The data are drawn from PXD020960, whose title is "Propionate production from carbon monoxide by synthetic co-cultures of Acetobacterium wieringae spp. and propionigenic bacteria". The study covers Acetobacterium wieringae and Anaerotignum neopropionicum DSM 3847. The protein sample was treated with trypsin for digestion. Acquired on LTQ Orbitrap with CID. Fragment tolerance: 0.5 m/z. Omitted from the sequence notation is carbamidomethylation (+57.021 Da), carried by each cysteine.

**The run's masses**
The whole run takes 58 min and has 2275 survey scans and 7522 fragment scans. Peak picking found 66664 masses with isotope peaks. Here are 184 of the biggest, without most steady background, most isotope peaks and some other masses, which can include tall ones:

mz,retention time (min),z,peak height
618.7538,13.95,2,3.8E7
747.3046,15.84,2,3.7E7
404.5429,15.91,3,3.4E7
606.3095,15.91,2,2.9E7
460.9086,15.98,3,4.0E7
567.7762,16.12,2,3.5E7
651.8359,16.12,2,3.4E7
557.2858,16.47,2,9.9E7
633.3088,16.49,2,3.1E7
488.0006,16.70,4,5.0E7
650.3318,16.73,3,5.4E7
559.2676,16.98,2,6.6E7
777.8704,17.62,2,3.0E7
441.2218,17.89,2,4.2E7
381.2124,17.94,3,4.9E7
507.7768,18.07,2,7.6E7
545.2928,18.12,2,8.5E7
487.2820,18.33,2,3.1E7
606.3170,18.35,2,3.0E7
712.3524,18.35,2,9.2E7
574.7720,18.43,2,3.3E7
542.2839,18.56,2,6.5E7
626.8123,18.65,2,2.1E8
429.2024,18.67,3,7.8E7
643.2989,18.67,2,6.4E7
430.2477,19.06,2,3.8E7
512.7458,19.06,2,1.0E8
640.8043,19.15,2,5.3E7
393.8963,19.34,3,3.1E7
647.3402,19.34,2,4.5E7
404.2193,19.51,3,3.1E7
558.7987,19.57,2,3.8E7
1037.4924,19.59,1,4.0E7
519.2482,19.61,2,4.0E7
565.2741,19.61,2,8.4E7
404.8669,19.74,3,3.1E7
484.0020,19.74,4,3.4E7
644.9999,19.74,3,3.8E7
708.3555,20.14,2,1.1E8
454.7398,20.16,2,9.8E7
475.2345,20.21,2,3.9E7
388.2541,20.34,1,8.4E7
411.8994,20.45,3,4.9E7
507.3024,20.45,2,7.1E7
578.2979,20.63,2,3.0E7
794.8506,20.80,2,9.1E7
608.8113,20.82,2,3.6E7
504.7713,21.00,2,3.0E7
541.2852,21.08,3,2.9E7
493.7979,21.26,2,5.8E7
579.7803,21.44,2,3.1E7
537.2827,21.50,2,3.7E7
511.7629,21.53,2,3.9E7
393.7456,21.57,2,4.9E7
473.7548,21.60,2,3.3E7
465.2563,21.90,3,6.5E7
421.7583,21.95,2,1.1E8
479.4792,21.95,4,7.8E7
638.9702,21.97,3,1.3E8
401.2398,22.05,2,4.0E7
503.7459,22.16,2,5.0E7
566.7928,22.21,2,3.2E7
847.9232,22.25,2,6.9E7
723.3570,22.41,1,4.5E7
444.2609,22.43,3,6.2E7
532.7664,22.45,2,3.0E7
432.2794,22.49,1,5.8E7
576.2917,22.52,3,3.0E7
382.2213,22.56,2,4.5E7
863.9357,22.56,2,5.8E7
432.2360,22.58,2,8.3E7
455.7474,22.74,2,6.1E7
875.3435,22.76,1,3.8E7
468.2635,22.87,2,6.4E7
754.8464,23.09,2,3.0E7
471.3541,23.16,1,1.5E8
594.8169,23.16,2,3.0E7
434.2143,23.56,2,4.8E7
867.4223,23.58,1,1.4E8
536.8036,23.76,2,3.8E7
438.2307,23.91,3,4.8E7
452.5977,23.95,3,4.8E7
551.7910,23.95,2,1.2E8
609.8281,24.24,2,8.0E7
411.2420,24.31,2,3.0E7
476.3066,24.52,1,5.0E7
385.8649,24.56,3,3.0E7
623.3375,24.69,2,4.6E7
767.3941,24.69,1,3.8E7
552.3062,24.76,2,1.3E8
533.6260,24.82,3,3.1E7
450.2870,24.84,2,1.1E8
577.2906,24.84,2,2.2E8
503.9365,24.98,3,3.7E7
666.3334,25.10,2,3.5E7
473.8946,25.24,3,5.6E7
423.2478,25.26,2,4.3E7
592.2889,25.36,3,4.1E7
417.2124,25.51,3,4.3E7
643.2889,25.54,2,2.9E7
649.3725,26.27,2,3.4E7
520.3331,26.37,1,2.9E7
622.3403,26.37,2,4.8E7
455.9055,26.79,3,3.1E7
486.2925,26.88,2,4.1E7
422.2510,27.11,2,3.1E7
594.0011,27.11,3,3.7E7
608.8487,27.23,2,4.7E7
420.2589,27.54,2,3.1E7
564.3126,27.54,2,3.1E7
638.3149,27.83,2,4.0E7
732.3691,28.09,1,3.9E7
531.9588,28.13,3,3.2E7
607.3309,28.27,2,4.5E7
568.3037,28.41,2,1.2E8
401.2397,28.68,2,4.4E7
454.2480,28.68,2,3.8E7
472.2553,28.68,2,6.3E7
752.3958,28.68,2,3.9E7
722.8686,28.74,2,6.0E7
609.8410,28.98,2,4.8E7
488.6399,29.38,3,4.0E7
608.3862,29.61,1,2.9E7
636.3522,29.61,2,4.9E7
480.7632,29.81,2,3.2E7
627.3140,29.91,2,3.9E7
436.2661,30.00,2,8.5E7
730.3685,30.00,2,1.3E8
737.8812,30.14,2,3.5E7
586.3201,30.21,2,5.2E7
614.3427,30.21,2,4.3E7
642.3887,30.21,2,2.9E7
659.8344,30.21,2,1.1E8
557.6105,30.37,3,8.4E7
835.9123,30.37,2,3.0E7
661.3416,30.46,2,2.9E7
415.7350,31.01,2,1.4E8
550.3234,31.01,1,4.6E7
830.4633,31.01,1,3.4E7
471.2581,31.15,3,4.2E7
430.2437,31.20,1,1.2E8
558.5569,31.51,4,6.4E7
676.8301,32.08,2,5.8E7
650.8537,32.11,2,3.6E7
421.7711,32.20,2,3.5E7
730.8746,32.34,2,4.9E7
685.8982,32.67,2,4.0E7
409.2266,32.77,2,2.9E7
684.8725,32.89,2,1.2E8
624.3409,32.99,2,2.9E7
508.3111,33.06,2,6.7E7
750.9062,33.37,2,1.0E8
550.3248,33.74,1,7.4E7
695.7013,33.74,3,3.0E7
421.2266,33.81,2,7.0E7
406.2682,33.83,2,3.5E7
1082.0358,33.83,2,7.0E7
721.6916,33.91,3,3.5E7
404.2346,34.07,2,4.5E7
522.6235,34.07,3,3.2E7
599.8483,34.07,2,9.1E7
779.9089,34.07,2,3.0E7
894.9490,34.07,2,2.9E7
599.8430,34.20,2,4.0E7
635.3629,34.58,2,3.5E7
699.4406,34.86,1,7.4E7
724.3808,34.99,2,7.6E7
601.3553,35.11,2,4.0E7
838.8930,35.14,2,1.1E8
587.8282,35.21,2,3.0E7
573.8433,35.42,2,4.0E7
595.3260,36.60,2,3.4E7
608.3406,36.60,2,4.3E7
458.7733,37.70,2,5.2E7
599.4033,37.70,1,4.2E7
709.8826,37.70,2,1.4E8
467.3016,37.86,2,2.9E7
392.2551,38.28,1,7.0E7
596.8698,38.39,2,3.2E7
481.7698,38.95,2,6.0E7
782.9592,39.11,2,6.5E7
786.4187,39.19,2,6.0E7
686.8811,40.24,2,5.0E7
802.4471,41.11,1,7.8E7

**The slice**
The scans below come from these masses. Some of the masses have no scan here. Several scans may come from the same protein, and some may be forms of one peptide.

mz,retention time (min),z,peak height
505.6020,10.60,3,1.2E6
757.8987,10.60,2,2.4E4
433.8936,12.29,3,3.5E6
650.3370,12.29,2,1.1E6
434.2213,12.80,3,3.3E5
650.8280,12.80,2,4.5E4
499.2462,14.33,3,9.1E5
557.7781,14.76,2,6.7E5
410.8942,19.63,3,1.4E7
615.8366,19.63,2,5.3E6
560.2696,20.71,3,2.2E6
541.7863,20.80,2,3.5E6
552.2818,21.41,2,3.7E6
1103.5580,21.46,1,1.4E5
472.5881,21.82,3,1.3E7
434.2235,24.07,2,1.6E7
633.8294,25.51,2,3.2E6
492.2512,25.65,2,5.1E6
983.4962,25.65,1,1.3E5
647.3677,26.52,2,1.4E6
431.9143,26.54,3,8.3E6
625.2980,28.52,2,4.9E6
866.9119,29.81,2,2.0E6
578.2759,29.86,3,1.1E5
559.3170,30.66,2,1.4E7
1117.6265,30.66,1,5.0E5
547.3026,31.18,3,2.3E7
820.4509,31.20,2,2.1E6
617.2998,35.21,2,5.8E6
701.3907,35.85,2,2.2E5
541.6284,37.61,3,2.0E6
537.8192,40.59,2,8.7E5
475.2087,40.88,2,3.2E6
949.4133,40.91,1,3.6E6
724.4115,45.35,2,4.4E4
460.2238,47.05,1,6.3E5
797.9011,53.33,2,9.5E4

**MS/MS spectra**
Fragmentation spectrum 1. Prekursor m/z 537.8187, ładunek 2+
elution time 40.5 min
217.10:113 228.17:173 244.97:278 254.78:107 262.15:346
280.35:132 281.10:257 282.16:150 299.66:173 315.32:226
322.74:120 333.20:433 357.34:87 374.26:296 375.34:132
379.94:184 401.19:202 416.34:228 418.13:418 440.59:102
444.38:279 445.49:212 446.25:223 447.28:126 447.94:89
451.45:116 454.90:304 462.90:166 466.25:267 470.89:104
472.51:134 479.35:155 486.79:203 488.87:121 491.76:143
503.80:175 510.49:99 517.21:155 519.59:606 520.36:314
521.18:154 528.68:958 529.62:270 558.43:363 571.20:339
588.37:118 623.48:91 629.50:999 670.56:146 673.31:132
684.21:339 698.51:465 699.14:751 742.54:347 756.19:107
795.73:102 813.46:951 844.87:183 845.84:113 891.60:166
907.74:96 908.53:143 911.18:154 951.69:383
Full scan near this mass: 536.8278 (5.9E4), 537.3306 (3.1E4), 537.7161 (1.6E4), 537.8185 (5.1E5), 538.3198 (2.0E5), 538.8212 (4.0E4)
Annotated peaks: [(374.26, "y3 +INK"), (558.43, "y5 +AI"), (629.50, "y6 +A"), (742.54, "y7 +L"), (813.46, "y8 +A"), (262.15, "b2 +FN"), (333.20, "b3 +A"), (446.25, "b4 +L"), (517.21, "b5 +A"), (588.37, "b6 +A"), (315.32, "y6^2+ or b3-H2O"), (528.68, "precursor-H2O^2+")]
Sequences that fit: {"FNALAAIINK": 0.99}
Protein: AAA family ATPase (FXB42_03175, A0A5D0WUC1, Acetobacterium wieringae)

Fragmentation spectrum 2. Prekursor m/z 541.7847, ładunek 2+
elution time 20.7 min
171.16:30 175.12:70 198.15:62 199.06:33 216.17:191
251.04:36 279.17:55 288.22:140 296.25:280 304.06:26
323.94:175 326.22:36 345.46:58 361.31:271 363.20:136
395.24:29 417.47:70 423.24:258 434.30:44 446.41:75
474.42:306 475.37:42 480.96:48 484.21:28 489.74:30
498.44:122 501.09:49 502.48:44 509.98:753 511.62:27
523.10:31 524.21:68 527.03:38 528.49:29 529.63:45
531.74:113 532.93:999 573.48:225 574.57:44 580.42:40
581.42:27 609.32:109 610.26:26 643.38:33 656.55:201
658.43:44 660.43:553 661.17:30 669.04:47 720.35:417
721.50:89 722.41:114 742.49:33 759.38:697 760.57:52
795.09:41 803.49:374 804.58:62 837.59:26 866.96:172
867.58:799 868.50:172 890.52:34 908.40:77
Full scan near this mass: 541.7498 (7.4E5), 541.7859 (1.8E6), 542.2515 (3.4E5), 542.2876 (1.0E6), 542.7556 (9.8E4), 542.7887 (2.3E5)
Annotated peaks: [(175.12, "y1 +R"), (304.06, "y2 +E"), (361.31, "y3 +G"), (474.42, "y4 +I"), (573.48, "y5 +V"), (720.35, "y6 +M(ox)"), (867.58, "y7 +F"), (498.44, "y8^2+ +K"), (216.17, "b2 +SK"), (363.20, "b3 +F"), (609.32, "b5 +M(ox)V"), (722.41, "b6 +I"), (908.40, "b8 +GE"), (198.15, "b2-H2O"), (890.52, "b8-H2O"), (532.93, "precursor-H2O^2+"), (475.37, "y4 isotope"), (574.57, "y5 isotope"), (610.26, "b5 isotope"), (721.50, "y6 isotope"), (868.50, "y7 isotope")]
Sequences that fit: {"SKFM(ox)VIGER": 0.99}
Protein: Carbon monoxide dehydrogenase (FXB42_03310, A0A5D0WWA0, Acetobacterium wieringae)

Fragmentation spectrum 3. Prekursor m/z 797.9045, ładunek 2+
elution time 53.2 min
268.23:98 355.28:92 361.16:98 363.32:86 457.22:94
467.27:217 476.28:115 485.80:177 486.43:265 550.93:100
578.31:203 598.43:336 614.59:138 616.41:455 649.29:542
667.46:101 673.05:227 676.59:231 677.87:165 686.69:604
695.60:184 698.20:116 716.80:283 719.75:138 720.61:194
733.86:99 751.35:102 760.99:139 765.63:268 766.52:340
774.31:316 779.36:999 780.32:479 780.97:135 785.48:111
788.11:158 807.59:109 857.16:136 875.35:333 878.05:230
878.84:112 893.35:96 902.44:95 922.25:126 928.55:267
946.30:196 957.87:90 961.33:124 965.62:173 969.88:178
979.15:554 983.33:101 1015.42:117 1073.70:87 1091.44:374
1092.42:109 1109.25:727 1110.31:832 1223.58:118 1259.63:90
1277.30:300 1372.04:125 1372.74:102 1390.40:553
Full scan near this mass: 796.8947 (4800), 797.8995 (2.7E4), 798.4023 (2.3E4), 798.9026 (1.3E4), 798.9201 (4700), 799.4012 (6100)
Annotated peaks: [(649.29, "y5"), (878.05, "y8 +GTA"), (979.15, "y9 +T"), (1110.31, "y10 +M"), (1223.58, "y11 +I"), (616.41, "b6"), (774.31, "b8 +TG"), (875.35, "b9 +T"), (946.30, "b10 +A"), (1109.25, "b11 +Y"), (1277.30, "b13 +PA"), (1390.40, "b14 +L"), (961.33, "y9-H2O"), (857.16, "b9-H2O"), (1091.44, "b11-H2O"), (457.22, "a5"), (1092.42, "b11-H2O isotope")]
Sequences that fit: {"GLNSIMTGTAYPALW": 0.99}
Protein: R-phenyllactate dehydratase subunit alpha (fldB, A0A136WE19, Anaerotignum neopropionicum)

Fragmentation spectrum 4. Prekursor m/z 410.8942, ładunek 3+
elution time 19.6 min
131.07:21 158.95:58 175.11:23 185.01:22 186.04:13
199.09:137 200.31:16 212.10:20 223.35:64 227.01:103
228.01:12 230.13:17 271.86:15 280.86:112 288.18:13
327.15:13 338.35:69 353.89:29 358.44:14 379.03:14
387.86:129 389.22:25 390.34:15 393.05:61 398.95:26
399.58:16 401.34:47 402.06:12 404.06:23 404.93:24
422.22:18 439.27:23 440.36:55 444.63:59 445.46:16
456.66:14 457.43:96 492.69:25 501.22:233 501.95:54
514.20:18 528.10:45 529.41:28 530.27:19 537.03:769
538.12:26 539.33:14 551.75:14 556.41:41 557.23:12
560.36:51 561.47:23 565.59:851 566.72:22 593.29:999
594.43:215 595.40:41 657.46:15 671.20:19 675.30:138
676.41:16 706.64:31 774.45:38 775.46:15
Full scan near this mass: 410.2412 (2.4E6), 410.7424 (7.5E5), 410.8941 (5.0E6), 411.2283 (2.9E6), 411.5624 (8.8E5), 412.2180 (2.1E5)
Annotated peaks: [(560.36, "y6"), (280.86, "y6^2+"), (501.95, "y11^2+"), (561.47, "y6 isotope")]
Sequences that fit: {"LDAVGNTTAAIGK": 0.90}
Protein: Putative K(+)-stimulated pyrophosphate-energized sodium pump (hppA1, A0A1F2PK12, Acetobacterium wieringae)

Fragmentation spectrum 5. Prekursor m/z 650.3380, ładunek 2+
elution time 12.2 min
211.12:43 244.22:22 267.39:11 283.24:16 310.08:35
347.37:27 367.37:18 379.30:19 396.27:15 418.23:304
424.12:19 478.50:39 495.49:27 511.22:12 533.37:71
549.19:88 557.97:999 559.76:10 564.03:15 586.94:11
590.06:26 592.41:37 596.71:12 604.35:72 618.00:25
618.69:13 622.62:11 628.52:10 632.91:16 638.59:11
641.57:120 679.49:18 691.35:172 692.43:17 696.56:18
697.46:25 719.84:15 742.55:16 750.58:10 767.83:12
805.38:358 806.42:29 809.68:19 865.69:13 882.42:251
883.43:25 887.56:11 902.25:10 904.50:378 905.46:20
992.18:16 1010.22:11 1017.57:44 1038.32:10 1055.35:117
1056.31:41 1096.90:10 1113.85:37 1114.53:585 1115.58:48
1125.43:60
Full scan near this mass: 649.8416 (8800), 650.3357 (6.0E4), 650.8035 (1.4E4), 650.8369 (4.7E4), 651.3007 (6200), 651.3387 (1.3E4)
Annotated peaks: [(347.37, "y3 +GDR"), (418.23, "y4 +A"), (533.37, "y5 +D"), (604.35, "y6 +A"), (691.35, "y7 +S"), (805.38, "y8 +N"), (904.50, "y9 +V"), (1017.57, "y10 +I"), (1114.53, "y11 +P"), (557.97, "y11^2+"), (495.49, "b5"), (882.42, "b9"), (1125.43, "b12 +AGD"), (478.50, "b5-NH3"), (592.41, "b6-NH3"), (549.19, "y11-H2O^2+ or y11-NH3^2+"), (641.57, "precursor-H2O^2+"), (692.43, "y7 isotope"), (806.42, "y8 isotope"), (883.43, "b9 isotope"), (905.46, "y9 isotope"), (1115.58, "y11 isotope")]
Sequences that fit: {"GKPIVNSADAGDR": 0.99}
Protein: Carbon monoxide dehydrogenase (FXB42_03310, A0A5D0WWA0, Acetobacterium wieringae)

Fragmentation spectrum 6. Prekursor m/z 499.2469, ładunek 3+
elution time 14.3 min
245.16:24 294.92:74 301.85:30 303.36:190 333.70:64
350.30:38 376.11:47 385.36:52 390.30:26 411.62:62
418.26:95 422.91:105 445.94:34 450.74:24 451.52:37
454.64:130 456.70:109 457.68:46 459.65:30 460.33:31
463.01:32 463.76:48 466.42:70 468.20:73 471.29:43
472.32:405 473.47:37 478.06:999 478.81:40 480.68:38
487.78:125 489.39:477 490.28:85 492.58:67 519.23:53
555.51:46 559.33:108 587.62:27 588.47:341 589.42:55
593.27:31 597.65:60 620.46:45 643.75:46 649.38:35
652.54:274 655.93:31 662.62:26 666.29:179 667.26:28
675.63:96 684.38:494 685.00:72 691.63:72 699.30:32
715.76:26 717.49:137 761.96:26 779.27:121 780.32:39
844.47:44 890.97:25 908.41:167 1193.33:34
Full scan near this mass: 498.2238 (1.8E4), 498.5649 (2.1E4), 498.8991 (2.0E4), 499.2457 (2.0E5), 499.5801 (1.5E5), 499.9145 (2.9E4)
Annotated peaks: [(303.36, "y2 +RK"), (418.26, "y3 +D"), (245.16, "y4^2+ +A"), (588.47, "y5 +V"), (717.49, "y6 +E"), (620.46, "y10^2+"), (655.93, "y11^2+ +A"), (684.38, "y12^2+ +G"), (456.70, "y12^3+"), (519.23, "b5"), (666.29, "b6 +M(ox)"), (333.70, "b6^2+"), (779.27, "b7 +L"), (390.30, "b7^2+"), (908.41, "b8 +E"), (454.64, "b8^2+"), (471.29, "y4-H2O"), (472.32, "y4-NH3"), (489.39, "y4 or y8^2+"), (675.63, "b12^2+ or y12-H2O^2+"), (473.47, "y4-NH3 isotope"), (589.42, "y5 isotope"), (667.26, "b6 isotope"), (780.32, "b7 isotope")]
Sequences that fit: {"KGAM(ox)DM(ox)LEVADRK": 0.99}
Protein: R-phenyllactate dehydratase subunit alpha (fldB, A0A136WE19, Anaerotignum neopropionicum)

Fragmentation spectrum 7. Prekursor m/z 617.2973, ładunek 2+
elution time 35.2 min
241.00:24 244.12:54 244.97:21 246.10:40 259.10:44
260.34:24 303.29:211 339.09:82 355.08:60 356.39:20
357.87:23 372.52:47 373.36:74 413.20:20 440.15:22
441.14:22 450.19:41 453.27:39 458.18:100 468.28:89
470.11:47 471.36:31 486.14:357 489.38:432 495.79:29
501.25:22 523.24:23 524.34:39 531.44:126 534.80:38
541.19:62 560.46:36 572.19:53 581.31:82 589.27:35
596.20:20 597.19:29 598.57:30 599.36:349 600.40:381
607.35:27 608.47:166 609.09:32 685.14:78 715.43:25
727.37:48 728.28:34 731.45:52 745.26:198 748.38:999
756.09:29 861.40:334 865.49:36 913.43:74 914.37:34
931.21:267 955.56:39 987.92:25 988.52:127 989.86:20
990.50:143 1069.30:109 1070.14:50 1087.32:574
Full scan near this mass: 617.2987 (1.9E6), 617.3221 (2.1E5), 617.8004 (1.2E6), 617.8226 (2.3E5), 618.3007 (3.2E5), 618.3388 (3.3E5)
Annotated peaks: [(246.10, "y2 +VK"), (303.29, "y3 +G"), (489.38, "y4 +W"), (748.38, "y6 +MQ"), (861.40, "y7 +L"), (990.50, "y8 +E"), (495.79, "y8^2+"), (244.12, "b3 +GGE"), (486.14, "b5 +EL"), (745.26, "b7 +MQ"), (931.21, "b8 +W"), (988.52, "b9 +G"), (1087.32, "b10 +V"), (731.45, "y6-NH3"), (355.08, "b4-H2O"), (468.28, "b5-H2O"), (727.37, "b7-H2O"), (913.43, "b8-H2O"), (1069.30, "b10-H2O"), (458.18, "a5"), (608.47, "precursor-H2O^2+"), (1070.14, "b10-H2O isotope")]
Sequences that fit: {"GGEELMQWGVK": 0.99}
Protein: Carbon monoxide dehydrogenase (FXB42_03310, A0A5D0WWA0, Acetobacterium wieringae)

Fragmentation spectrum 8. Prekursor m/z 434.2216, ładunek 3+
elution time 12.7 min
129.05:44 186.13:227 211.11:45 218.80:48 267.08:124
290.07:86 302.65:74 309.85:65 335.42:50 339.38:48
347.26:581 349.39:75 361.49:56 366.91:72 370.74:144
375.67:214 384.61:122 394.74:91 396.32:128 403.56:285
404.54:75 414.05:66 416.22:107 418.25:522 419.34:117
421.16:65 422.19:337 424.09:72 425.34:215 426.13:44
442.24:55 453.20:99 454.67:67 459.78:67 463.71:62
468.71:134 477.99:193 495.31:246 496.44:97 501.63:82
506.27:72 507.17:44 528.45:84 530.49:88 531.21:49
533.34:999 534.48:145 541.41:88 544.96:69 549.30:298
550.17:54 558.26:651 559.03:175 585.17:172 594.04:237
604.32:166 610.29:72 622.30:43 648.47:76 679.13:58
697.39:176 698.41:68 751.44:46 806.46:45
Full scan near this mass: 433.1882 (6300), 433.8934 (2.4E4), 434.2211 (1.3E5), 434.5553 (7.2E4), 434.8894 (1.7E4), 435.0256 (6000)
Against scan 5, the neutral mass is about 0.98 Da heavier. Recurring here: scan 5's b5, y3, y4, y5, y6 and y11^2+.
Annotated peaks: [(290.07, "y2 +DR"), (347.26, "y3 +G"), (418.25, "y4 +A"), (533.34, "y5 +D"), (604.32, "y6 +A"), (302.65, "y6^2+"), (806.46, "y8 +N(deam)S"), (453.20, "y9^2+ +V"), (558.26, "y11^2+ +PI"), (622.30, "y12^2+ +K"), (186.13, "b2 +GK"), (396.32, "b4 +PI"), (495.31, "b5 +V"), (697.39, "b7 +N(deam)S"), (349.39, "b7^2+"), (442.24, "b9^2+ +AD"), (477.99, "b10^2+ +A"), (506.27, "b11^2+ +G"), (394.74, "y8-H2O^2+"), (549.30, "y11-H2O^2+"), (751.44, "b8-NH3"), (419.34, "y4 isotope"), (496.44, "b5 isotope"), (534.48, "y5 isotope"), (698.41, "b7 isotope")]
Sequences that fit: {"GKPIVN(deam)SADAGDR": 0.98}
Protein: Carbon monoxide dehydrogenase (FXB42_03310, A0A5D0WWA0, Acetobacterium wieringae)

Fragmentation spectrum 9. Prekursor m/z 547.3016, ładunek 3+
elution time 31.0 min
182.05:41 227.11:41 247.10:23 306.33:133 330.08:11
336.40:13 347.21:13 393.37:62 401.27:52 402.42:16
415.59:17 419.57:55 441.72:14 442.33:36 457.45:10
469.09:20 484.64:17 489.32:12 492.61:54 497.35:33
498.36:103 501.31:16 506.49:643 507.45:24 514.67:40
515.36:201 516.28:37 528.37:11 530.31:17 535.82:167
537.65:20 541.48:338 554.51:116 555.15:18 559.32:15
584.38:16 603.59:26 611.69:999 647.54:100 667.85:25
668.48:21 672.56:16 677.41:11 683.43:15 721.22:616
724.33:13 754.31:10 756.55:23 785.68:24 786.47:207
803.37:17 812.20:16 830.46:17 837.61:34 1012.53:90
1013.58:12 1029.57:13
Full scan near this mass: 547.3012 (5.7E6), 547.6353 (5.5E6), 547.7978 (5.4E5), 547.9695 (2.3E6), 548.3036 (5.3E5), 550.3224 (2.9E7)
Annotated peaks: [(514.67, "y4"), (611.69, "y5 +P"), (306.33, "y5^2+"), (837.61, "y7 +PE"), (419.57, "y7^2+"), (554.51, "y9^2+ +RN"), (647.54, "y11^2+ +AD"), (721.22, "y12^2+ +F"), (756.55, "y13^2+ +A"), (786.47, "b7-NH3"), (393.37, "b7-H2O^2+"), (1012.53, "b9-NH3"), (506.49, "b9-H2O^2+"), (515.36, "b9^2+ or b5-H2O"), (541.48, "precursor-H2O^3+"), (1013.58, "b9-NH3 isotope")]
Sequences that fit: {"QAFADRNPEPILLR": 0.99}
Protein: Carbon monoxide dehydrogenase (FXB42_03310, A0A5D0WWA0, Acetobacterium wieringae)

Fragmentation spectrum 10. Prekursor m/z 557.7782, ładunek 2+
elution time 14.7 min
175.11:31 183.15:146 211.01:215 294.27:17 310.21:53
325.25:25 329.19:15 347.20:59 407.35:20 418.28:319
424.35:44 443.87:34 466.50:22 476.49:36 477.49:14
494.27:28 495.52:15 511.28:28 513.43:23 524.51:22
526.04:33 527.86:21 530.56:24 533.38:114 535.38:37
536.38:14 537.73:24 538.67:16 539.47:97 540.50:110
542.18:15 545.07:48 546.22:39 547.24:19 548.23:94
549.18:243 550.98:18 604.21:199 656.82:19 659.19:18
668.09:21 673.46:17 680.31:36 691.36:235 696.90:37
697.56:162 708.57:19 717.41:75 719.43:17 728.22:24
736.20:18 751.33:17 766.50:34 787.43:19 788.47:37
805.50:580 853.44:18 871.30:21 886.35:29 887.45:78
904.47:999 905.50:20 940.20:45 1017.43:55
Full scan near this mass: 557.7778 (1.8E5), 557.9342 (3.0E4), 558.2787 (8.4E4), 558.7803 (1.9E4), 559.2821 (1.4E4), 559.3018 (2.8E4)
Compared with scan 5, this peptide measures about 185.12 Da lighter. Recurring here: that scan's y3, y4, y5, y6, y7, y8, y9 and y10. Moved by the same mass: scan 5's b5 to 310.21 (b3 here), b9 to 697.56 (b7 here).
Annotated peaks: [(175.11, "y1 +R"), (347.20, "y3 +GD"), (418.28, "y4 +A"), (533.38, "y5 +D"), (604.21, "y6 +A"), (691.36, "y7 +S"), (805.50, "y8 +N"), (904.47, "y9 +V"), (1017.43, "y10 +I"), (211.01, "b2 +PI"), (310.21, "b3 +V"), (424.35, "b4 +N"), (511.28, "b5 +S"), (697.56, "b7 +AD"), (788.47, "y8-NH3"), (886.35, "y9-H2O"), (887.45, "y9-NH3"), (407.35, "b4-NH3"), (494.27, "b5-NH3"), (680.31, "b7-NH3"), (183.15, "a2"), (905.50, "y9 isotope")]
Sequences that fit: {"PIVNSADAGDR": 0.99}
Protein: Carbon monoxide dehydrogenase (FXB42_03310, A0A5D0WWA0, Acetobacterium wieringae)

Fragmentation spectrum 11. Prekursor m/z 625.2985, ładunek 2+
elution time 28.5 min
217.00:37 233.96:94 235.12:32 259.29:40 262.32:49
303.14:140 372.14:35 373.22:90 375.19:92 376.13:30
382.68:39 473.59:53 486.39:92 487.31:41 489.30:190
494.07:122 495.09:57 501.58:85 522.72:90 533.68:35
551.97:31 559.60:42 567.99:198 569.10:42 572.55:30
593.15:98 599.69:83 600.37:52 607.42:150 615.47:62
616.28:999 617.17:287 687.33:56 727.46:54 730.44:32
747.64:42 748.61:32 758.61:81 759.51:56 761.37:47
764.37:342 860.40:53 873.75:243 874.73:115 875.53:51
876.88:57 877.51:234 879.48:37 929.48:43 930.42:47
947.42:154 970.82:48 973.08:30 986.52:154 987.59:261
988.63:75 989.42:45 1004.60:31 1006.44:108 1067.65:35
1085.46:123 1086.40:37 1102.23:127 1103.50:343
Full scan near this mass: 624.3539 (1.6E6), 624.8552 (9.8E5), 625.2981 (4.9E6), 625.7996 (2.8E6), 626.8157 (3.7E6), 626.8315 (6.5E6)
Compared with scan 7, this peptide measures about 16.00 Da heavier. Recurring here: scan 7's b5, y3 and y4. Moved by the same mass: that scan's b7 to 761.37, b8 to 947.42, b9 to 1004.60, b10 to 1103.50, y6 to 764.37.
Annotated peaks: [(303.14, "y3 +GVK"), (489.30, "y4 +W"), (764.37, "y6 +M(ox)Q"), (382.68, "y6^2+"), (877.51, "y7 +L"), (1006.44, "y8 +E"), (373.22, "b4"), (486.39, "b5 +L"), (761.37, "b7 +M(ox)Q"), (947.42, "b8 +W"), (1004.60, "b9 +G"), (1103.50, "b10 +V"), (600.37, "y5-NH3"), (860.40, "y7-NH3"), (929.48, "b8-H2O"), (930.42, "b8-NH3"), (986.52, "b9-H2O"), (1085.46, "b10-H2O"), (616.28, "precursor-H2O^2+")]
Sequences that fit: {"GGEELM(ox)QWGVK": 0.99}
Protein: Carbon monoxide dehydrogenase (FXB42_03310, A0A5D0WWA0, Acetobacterium wieringae)

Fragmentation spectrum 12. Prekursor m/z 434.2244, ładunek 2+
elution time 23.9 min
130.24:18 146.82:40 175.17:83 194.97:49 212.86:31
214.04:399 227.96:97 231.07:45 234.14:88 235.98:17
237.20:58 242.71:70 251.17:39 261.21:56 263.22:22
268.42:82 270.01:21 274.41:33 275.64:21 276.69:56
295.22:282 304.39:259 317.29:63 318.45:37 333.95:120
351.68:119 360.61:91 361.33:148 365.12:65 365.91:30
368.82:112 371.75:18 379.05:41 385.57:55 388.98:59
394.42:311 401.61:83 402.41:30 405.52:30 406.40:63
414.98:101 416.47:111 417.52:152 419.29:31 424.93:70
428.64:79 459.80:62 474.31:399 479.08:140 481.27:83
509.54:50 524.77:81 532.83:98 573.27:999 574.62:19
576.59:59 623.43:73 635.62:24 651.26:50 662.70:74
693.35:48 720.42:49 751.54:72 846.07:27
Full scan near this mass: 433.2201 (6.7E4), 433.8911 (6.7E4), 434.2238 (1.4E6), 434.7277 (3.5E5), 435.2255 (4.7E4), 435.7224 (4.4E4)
Against scan 2, the neutral mass is about 215.12 Da lighter. Shared peaks include scan 2's y1, y2, y3, y4, y5 and y6. Moved by the same mass: that scan's b5 to 394.42 (b3 here), b8 to 693.35 (b6 here).
Annotated peaks: [(175.17, "y1 +R"), (304.39, "y2 +E"), (361.33, "y3 +G"), (474.31, "y4 +I"), (573.27, "y5 +V"), (720.42, "y6 +M(ox)"), (295.22, "b2 +FM(ox)"), (394.42, "b3 +V"), (693.35, "b6 +IGE")]
Sequences that fit: {"FM(ox)VIGER": 0.99}
Protein: Carbon monoxide dehydrogenase (FXB42_03310, A0A5D0WWA0, Acetobacterium wieringae)

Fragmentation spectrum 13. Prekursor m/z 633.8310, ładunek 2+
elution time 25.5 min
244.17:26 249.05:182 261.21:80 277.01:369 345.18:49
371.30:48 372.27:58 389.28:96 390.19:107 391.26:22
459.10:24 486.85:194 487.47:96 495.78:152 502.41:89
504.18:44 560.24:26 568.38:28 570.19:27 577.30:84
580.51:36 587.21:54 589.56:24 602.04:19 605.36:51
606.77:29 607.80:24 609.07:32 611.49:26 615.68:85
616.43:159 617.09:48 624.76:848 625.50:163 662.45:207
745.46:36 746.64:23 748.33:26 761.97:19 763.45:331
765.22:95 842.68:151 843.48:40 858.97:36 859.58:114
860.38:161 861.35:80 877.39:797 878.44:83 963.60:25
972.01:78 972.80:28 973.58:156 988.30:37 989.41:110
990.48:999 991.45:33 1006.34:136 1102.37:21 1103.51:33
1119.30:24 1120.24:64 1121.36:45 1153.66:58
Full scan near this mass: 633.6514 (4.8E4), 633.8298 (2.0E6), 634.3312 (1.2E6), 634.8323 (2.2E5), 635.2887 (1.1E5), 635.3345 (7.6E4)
Annotated peaks: [(261.21, "y2 +NK"), (389.28, "y3 +Q"), (502.41, "y4 +L"), (662.45, "y5 +C"), (763.45, "y6 +T"), (877.39, "y7 +N"), (990.48, "y8 +I"), (495.78, "y8^2+"), (1153.66, "y9 +Y"), (277.01, "b2 +IY"), (390.19, "b3 +I"), (504.18, "b4 +N"), (605.36, "b5 +T"), (765.22, "b6 +C"), (1006.34, "b8 +LQ"), (244.17, "y2-NH3"), (371.30, "y3-H2O"), (745.46, "y6-H2O"), (973.58, "y8-NH3"), (486.85, "y8-H2O^2+"), (587.21, "b5-H2O"), (748.33, "b6-NH3"), (989.41, "b8-NH3"), (1102.37, "b9-H2O"), (1103.51, "b9-NH3"), (249.05, "a2"), (577.30, "y9^2+ or a5"), (860.38, "b7-H2O or y7-NH3"), (624.76, "precursor-H2O^2+"), (391.26, "b3 isotope"), (991.45, "y8 isotope")]
Sequences that fit: {"IYINTCLQNK": 0.99}
Protein: R-phenyllactate dehydratase subunit alpha (fldB, A0A136WE19, Anaerotignum neopropionicum)

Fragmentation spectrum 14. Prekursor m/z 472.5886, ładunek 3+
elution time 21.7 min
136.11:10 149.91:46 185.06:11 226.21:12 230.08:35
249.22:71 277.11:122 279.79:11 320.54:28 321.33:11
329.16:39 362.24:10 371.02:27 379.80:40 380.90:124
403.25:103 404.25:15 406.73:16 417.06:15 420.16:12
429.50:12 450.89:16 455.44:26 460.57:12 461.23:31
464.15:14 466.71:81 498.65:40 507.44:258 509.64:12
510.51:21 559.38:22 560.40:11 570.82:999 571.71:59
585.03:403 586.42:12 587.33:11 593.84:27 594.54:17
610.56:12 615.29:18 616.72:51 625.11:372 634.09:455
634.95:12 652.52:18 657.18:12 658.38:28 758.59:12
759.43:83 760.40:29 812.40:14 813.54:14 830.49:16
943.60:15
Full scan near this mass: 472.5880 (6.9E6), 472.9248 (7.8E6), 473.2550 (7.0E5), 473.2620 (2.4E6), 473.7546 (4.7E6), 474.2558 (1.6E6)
Annotated peaks: -
Sequences that fit: no reliable match

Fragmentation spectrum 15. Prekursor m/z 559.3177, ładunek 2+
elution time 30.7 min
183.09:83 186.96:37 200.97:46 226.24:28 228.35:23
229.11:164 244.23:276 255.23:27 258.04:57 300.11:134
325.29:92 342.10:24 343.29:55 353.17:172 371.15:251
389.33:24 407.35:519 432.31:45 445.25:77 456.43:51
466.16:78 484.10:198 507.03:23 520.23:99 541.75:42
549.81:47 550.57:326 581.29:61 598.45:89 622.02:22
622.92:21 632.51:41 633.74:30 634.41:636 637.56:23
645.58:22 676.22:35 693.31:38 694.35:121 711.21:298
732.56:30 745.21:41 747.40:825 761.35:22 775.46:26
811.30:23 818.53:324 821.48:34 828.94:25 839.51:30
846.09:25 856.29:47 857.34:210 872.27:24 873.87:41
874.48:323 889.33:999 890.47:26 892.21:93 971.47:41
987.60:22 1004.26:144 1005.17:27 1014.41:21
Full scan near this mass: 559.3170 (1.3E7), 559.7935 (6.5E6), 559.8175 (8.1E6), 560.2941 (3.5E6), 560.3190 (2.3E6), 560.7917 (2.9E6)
Annotated peaks: [(244.23, "y2 +PK"), (407.35, "y3 +Y"), (520.23, "y4 +L"), (634.41, "y5 +N"), (747.40, "y6 +I"), (818.53, "y7 +A"), (889.33, "y8 +A"), (1004.26, "y9 +D"), (229.11, "b2 +ID"), (300.11, "b3 +A"), (371.15, "b4 +A"), (484.10, "b5 +I"), (598.45, "b6 +N"), (711.21, "b7 +L"), (874.48, "b8 +Y"), (971.47, "b9 +P"), (353.17, "b4-H2O"), (466.16, "b5-H2O"), (581.29, "b6-NH3"), (693.31, "b7-H2O"), (694.35, "b7-NH3"), (856.29, "b8-H2O"), (857.34, "b8-NH3"), (200.97, "a2"), (343.29, "a4"), (550.57, "precursor-H2O^2+"), (890.47, "y8 isotope"), (1005.17, "y9 isotope")]
Sequences that fit: {"IDAAINLYPK": 0.99}
Protein: Sialic acid TRAP transporter permease protein SiaT (siaT_2, A0A136WHL2, Anaerotignum neopropionicum)

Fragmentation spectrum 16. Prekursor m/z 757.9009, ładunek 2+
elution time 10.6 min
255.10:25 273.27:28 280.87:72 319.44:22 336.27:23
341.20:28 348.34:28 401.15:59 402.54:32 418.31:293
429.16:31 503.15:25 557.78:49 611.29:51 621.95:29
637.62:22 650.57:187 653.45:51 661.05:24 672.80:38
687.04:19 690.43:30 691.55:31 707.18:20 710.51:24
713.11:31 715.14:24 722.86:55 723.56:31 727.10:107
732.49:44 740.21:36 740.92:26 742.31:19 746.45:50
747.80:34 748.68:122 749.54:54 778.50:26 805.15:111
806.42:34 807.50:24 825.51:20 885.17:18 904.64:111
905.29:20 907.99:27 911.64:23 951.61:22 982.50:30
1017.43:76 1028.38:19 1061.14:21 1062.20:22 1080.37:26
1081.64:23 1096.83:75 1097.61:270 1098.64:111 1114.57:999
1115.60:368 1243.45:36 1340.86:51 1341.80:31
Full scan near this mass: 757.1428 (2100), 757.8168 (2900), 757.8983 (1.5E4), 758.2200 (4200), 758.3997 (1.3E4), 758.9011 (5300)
Compared with scan 5, this peptide measures about 215.13 Da heavier. Recurring here: scan 5's y4, y8, y9, y10, y11 and y11^2+. Shifted by that mass: scan 5's b5 to 710.51 (b7 here), b9 to 1097.61 (b11 here), b12 to 1340.86 (b14 here).
Annotated peaks: [(418.31, "y4"), (805.15, "y8"), (904.64, "y9 +V"), (1017.43, "y10 +I"), (1114.57, "y11 +P"), (557.78, "y11^2+"), (621.95, "y12^2+ +K"), (650.57, "y13^2+ +G"), (611.29, "b6"), (710.51, "b7 +V"), (911.64, "b9 +NS"), (982.50, "b10 +A"), (1097.61, "b11 +D"), (1340.86, "b14 +AGD"), (255.10, "b3-H2O"), (806.42, "b8-H2O"), (748.68, "precursor-H2O^2+"), (1098.64, "b11 isotope"), (1115.60, "y11 isotope"), (1341.80, "b14 isotope")]
Sequences that fit: {"SKGKPIVNSADAGDR": 0.99}
Protein: Carbon monoxide dehydrogenase (FXB42_03310, A0A5D0WWA0, Acetobacterium wieringae)

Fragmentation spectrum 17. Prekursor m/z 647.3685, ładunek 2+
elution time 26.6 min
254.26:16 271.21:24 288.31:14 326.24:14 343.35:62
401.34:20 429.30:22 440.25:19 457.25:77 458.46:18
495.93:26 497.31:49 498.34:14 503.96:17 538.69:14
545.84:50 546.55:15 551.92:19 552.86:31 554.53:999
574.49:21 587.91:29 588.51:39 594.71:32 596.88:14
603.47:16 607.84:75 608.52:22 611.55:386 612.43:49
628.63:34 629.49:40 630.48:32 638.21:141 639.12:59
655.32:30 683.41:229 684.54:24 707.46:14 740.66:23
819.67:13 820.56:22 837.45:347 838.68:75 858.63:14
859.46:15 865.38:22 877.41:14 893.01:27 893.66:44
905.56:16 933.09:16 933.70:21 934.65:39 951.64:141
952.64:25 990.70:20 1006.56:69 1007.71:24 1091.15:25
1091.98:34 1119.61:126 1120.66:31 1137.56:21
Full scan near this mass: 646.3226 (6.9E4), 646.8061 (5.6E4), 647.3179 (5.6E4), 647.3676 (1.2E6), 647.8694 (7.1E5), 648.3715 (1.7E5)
Annotated peaks: [(401.34, "y3 +LLR"), (611.55, "y5 +PI"), (740.66, "y6 +E"), (837.45, "y7 +P"), (951.64, "y8 +N"), (343.35, "b3 +ADR"), (457.25, "b4 +N"), (683.41, "b6 +PE"), (893.66, "b8 +PI"), (1006.56, "b9 +L"), (1119.61, "b10 +L"), (271.21, "y2-NH3"), (820.56, "y7-NH3"), (933.70, "y8-H2O"), (934.65, "y8-NH3"), (429.30, "a4"), (554.53, "y9^2+ or b5"), (638.21, "precursor-H2O^2+"), (612.43, "y5 isotope"), (684.54, "b6 isotope"), (952.64, "y8 isotope"), (1007.71, "b9 isotope"), (1120.66, "b10 isotope")]
Sequences that fit: {"ADRNPEPILLR": 0.99}
Protein: Carbon monoxide dehydrogenase (FXB42_03310, A0A5D0WWA0, Acetobacterium wieringae)

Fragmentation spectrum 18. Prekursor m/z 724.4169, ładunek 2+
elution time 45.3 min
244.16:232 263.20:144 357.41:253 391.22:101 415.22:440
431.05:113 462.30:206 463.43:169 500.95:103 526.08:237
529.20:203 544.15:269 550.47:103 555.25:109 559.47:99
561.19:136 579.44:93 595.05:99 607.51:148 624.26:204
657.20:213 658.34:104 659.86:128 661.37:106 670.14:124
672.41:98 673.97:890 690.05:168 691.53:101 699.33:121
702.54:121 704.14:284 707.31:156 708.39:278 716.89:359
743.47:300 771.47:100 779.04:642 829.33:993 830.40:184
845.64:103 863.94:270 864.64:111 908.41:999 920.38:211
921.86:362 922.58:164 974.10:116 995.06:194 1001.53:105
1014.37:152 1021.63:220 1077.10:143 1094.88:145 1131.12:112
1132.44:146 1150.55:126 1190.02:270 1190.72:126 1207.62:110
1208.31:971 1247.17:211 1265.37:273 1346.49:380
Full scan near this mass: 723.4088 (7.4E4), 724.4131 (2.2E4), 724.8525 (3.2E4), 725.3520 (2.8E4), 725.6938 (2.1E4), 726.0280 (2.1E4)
Annotated peaks: -
Sequences that fit: unidentified

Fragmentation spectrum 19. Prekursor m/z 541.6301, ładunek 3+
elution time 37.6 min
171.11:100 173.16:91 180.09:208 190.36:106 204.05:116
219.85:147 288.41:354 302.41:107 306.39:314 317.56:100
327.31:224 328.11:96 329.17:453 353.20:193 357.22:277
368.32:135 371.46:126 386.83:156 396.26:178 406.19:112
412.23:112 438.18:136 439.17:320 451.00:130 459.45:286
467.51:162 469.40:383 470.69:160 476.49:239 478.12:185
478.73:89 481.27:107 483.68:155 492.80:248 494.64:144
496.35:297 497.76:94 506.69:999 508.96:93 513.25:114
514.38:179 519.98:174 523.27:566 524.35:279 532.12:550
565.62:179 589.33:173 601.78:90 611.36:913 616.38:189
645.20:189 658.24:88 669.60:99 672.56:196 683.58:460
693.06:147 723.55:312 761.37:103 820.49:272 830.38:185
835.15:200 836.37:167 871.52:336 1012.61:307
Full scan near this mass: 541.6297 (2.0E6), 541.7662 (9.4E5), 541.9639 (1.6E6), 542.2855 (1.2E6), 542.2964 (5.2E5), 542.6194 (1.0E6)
Relative to scan 9, this peptide measures about 17.01 Da lighter. Shared peaks include that scan's y4, y5 and y5^2+.
Annotated peaks: [(288.41, "y2 +LR"), (514.38, "y4 +IL"), (611.36, "y5 +P"), (306.39, "y5^2+"), (476.49, "y8^2+ +NPE"), (672.56, "b6"), (1012.61, "b9 +NPE"), (506.69, "b9^2+")]
Sequences that fit: {"(pyro)-QAFADRNPEPILLR": 0.65}
Protein: Carbon monoxide dehydrogenase (FXB42_03310, A0A5D0WWA0, Acetobacterium wieringae), if the peptide is right

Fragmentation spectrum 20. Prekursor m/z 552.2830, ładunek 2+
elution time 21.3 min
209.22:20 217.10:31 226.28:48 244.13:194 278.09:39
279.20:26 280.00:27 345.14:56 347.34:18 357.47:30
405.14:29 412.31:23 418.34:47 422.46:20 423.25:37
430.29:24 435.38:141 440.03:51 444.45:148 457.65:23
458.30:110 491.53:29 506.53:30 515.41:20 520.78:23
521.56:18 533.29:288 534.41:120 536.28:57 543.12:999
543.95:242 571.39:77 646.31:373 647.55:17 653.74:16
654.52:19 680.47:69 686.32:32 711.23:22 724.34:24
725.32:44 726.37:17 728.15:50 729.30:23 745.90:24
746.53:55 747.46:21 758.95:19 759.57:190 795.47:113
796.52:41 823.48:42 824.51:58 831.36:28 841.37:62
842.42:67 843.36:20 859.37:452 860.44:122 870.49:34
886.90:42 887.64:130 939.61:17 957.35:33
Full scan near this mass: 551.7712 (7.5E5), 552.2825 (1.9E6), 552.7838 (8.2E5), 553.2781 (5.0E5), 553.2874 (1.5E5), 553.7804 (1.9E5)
Annotated peaks: [(347.34, "y3 +AEK"), (418.34, "y4 +A"), (533.29, "y5 +D"), (646.31, "y6 +I"), (759.57, "y7 +L"), (887.64, "y8 +Q"), (444.45, "y8^2+"), (217.10, "b2 +TD"), (345.14, "b3 +Q"), (458.30, "b4 +L"), (571.39, "b5 +I"), (686.32, "b6 +D"), (515.41, "y5-H2O"), (870.49, "y8-NH3"), (435.38, "y8-H2O^2+"), (430.29, "a4"), (543.12, "precursor-H2O^2+"), (534.41, "y5 isotope")]
Sequences that fit: {"TDQLIDAAEK": 0.99}
Protein: DUF3786 domain-containing protein (FXB42_12170, A0A5D0WKC9, Acetobacterium wieringae)

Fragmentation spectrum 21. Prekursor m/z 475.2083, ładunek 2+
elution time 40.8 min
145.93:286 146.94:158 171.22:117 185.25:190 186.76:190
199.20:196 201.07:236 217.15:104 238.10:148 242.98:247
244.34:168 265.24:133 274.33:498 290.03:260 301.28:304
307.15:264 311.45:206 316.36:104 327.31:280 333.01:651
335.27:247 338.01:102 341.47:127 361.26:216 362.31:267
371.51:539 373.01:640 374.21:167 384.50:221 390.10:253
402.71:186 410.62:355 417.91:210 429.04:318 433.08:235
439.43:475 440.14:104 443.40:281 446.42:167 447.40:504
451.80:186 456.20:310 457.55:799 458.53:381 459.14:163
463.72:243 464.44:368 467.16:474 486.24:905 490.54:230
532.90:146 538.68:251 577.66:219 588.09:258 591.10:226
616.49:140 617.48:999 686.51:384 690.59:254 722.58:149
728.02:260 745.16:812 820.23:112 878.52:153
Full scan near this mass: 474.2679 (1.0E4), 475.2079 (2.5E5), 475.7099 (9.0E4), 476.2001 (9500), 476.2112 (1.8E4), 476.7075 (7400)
Annotated peaks: [(333.01, "y2 +QW"), (373.01, "b4"), (486.24, "b5 +L"), (745.16, "b7 +MQ")]
Sequences that fit: {"GGEELMQW": 0.95}
Protein: Carbon monoxide dehydrogenase (FXB42_03310, A0A5D0WWA0, Acetobacterium wieringae)

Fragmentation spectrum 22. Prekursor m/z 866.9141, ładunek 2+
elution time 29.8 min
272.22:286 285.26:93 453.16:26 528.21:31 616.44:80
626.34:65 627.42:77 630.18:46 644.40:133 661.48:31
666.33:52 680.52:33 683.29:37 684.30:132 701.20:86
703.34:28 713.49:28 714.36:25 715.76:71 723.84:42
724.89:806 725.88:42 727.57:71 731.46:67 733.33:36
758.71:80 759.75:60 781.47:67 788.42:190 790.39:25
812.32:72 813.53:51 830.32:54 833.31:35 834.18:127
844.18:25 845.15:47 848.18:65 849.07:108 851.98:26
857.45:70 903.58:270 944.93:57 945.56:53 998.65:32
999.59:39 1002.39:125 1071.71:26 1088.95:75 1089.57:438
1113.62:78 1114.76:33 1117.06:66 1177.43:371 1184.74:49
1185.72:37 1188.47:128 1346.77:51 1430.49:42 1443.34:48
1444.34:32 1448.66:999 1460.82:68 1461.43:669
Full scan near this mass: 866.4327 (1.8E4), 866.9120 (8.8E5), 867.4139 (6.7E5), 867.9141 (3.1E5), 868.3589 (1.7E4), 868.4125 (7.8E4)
Annotated peaks: [(272.22, "y2 +PR"), (788.42, "y7"), (903.58, "y8 +D"), (1089.57, "y10 +SV"), (1188.47, "y11 +V"), (1448.66, "y13 +PY"), (724.89, "y13^2+"), (781.47, "y14^2+ +L"), (285.26, "b3 +NGL"), (644.40, "b6 +PYV"), (830.32, "b8 +SV"), (945.56, "b9 +D"), (1346.77, "b13"), (1461.43, "b14 +D"), (528.21, "b5-NH3"), (626.34, "b6-H2O"), (627.42, "b6-NH3"), (703.34, "a7"), (616.44, "y5 or a6"), (1002.39, "y9 or b10")]
Sequences that fit: {"NGLPYVSVDGDQTDPR": 0.99}
Protein: R-phenyllactate dehydratase subunit alpha (fldB, A0A136WE19, Anaerotignum neopropionicum)

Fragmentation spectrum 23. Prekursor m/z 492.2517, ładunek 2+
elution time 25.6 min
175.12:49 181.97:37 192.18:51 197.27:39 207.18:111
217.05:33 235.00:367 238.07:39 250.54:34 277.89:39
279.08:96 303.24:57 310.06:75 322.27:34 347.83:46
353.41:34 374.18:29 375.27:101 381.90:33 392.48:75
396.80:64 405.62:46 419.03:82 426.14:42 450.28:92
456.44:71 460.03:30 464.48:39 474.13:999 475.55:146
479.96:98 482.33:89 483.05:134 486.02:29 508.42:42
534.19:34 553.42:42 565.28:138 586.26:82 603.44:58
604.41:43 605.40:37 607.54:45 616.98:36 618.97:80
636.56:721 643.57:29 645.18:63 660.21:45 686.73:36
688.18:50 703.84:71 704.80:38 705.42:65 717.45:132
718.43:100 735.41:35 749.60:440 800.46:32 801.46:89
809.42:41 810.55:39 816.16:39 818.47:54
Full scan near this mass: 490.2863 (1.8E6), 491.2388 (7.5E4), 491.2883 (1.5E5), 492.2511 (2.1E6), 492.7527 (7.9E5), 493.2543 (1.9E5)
Annotated peaks: [(175.12, "y1 +R"), (322.27, "y2 +F"), (450.28, "y3 +Q"), (565.28, "y4 +D"), (636.56, "y5 +A"), (749.60, "y6 +I"), (375.27, "y6^2+"), (235.00, "b2 +AY"), (419.03, "b4 +IA"), (534.19, "b5 +D"), (809.42, "b7 +QF"), (217.05, "b2-H2O"), (207.18, "a2"), (483.05, "precursor-H2O^2+")]
Sequences that fit: {"AYIADQFR": 0.99}
Protein: R-phenyllactate dehydratase subunit alpha (fldB, A0A136WE19, Anaerotignum neopropionicum)

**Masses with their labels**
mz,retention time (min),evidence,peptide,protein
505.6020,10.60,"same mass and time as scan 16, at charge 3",SKGKPIVNSADAGDR,Carbon monoxide dehydrogenase (A0A5D0WWA0)
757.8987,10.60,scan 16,SKGKPIVNSADAGDR,Carbon monoxide dehydrogenase (A0A5D0WWA0)
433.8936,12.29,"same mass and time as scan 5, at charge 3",GKPIVNSADAGDR,Carbon monoxide dehydrogenase (A0A5D0WWA0)
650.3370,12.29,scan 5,GKPIVNSADAGDR,Carbon monoxide dehydrogenase (A0A5D0WWA0)
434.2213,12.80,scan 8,GKPIVN(deam)SADAGDR,Carbon monoxide dehydrogenase (A0A5D0WWA0)
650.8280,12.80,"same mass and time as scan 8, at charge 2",GKPIVN(deam)SADAGDR,Carbon monoxide dehydrogenase (A0A5D0WWA0)
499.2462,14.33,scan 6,KGAM(ox)DM(ox)LEVADRK,fldB
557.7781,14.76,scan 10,PIVNSADAGDR,Carbon monoxide dehydrogenase (A0A5D0WWA0)
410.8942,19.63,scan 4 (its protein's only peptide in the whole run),LDAVGNTTAAIGK,hppA1 (rests on one peptide)
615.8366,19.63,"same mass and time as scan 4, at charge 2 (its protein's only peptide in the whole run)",LDAVGNTTAAIGK,hppA1 (rests on one peptide)
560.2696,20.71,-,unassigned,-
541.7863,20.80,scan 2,SKFM(ox)VIGER,Carbon monoxide dehydrogenase (A0A5D0WWA0)
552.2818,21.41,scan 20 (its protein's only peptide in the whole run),TDQLIDAAEK,DUF3786 domain-containing protein (A0A5D0WKC9) (rests on one peptide)
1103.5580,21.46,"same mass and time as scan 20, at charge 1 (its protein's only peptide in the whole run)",TDQLIDAAEK,DUF3786 domain-containing protein (A0A5D0WKC9) (rests on one peptide)
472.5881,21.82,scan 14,unassigned,-
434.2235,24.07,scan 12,FM(ox)VIGER,Carbon monoxide dehydrogenase (A0A5D0WWA0)
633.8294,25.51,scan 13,IYINTCLQNK,fldB
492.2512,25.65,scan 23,AYIADQFR,fldB
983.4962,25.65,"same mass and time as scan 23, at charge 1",AYIADQFR,fldB
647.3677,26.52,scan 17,ADRNPEPILLR,Carbon monoxide dehydrogenase (A0A5D0WWA0)
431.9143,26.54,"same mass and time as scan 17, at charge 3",ADRNPEPILLR,Carbon monoxide dehydrogenase (A0A5D0WWA0)
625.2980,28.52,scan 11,GGEELM(ox)QWGVK,Carbon monoxide dehydrogenase (A0A5D0WWA0)
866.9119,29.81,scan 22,NGLPYVSVDGDQTDPR,fldB
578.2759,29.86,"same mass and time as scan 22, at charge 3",NGLPYVSVDGDQTDPR,fldB
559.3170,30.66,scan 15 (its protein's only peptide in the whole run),IDAAINLYPK,Sialic acid TRAP transporter permease protein SiaT (A0A136WHL2) (rests on one peptide)
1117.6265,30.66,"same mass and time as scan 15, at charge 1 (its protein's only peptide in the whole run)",IDAAINLYPK,Sialic acid TRAP transporter permease protein SiaT (A0A136WHL2) (rests on one peptide)
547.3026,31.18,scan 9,QAFADRNPEPILLR,Carbon monoxide dehydrogenase (A0A5D0WWA0)
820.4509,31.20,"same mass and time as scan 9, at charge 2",QAFADRNPEPILLR,Carbon monoxide dehydrogenase (A0A5D0WWA0)
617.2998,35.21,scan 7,GGEELMQWGVK,Carbon monoxide dehydrogenase (A0A5D0WWA0)
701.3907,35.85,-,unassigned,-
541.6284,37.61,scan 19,(pyro)-QAFADRNPEPILLR (uncertain),"Carbon monoxide dehydrogenase (A0A5D0WWA0), if the peptide is right"
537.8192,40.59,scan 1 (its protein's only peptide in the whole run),FNALAAIINK,AAA family ATPase (A0A5D0WUC1) (rests on one peptide)
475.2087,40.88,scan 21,GGEELMQW,Carbon monoxide dehydrogenase (A0A5D0WWA0)
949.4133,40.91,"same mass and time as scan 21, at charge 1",GGEELMQW,Carbon monoxide dehydrogenase (A0A5D0WWA0)
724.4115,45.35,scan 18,unassigned,-
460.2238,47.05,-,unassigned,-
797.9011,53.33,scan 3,GLNSIMTGTAYPALW,fldB

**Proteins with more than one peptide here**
- Scans 2, 5, 7, 8, 9, 10, 11, 12, 16, 17 and 21: 9 peptides of Carbon monoxide dehydrogenase (FXB42_03310, A0A5D0WWA0, Acetobacterium wieringae). These scans cover residues 2-10, 20-33, 55-65 and 96-110 of its 261 residues. Scan 19 may belong here too.
- Scans 3, 6, 13, 22 and 23: 5 peptides of R-phenyllactate dehydratase subunit alpha (fldB, A0A136WE19, Anaerotignum neopropionicum). These scans cover residues 67-79, 170-177, 295-309, 330-339 and 381-396 of its 422 residues.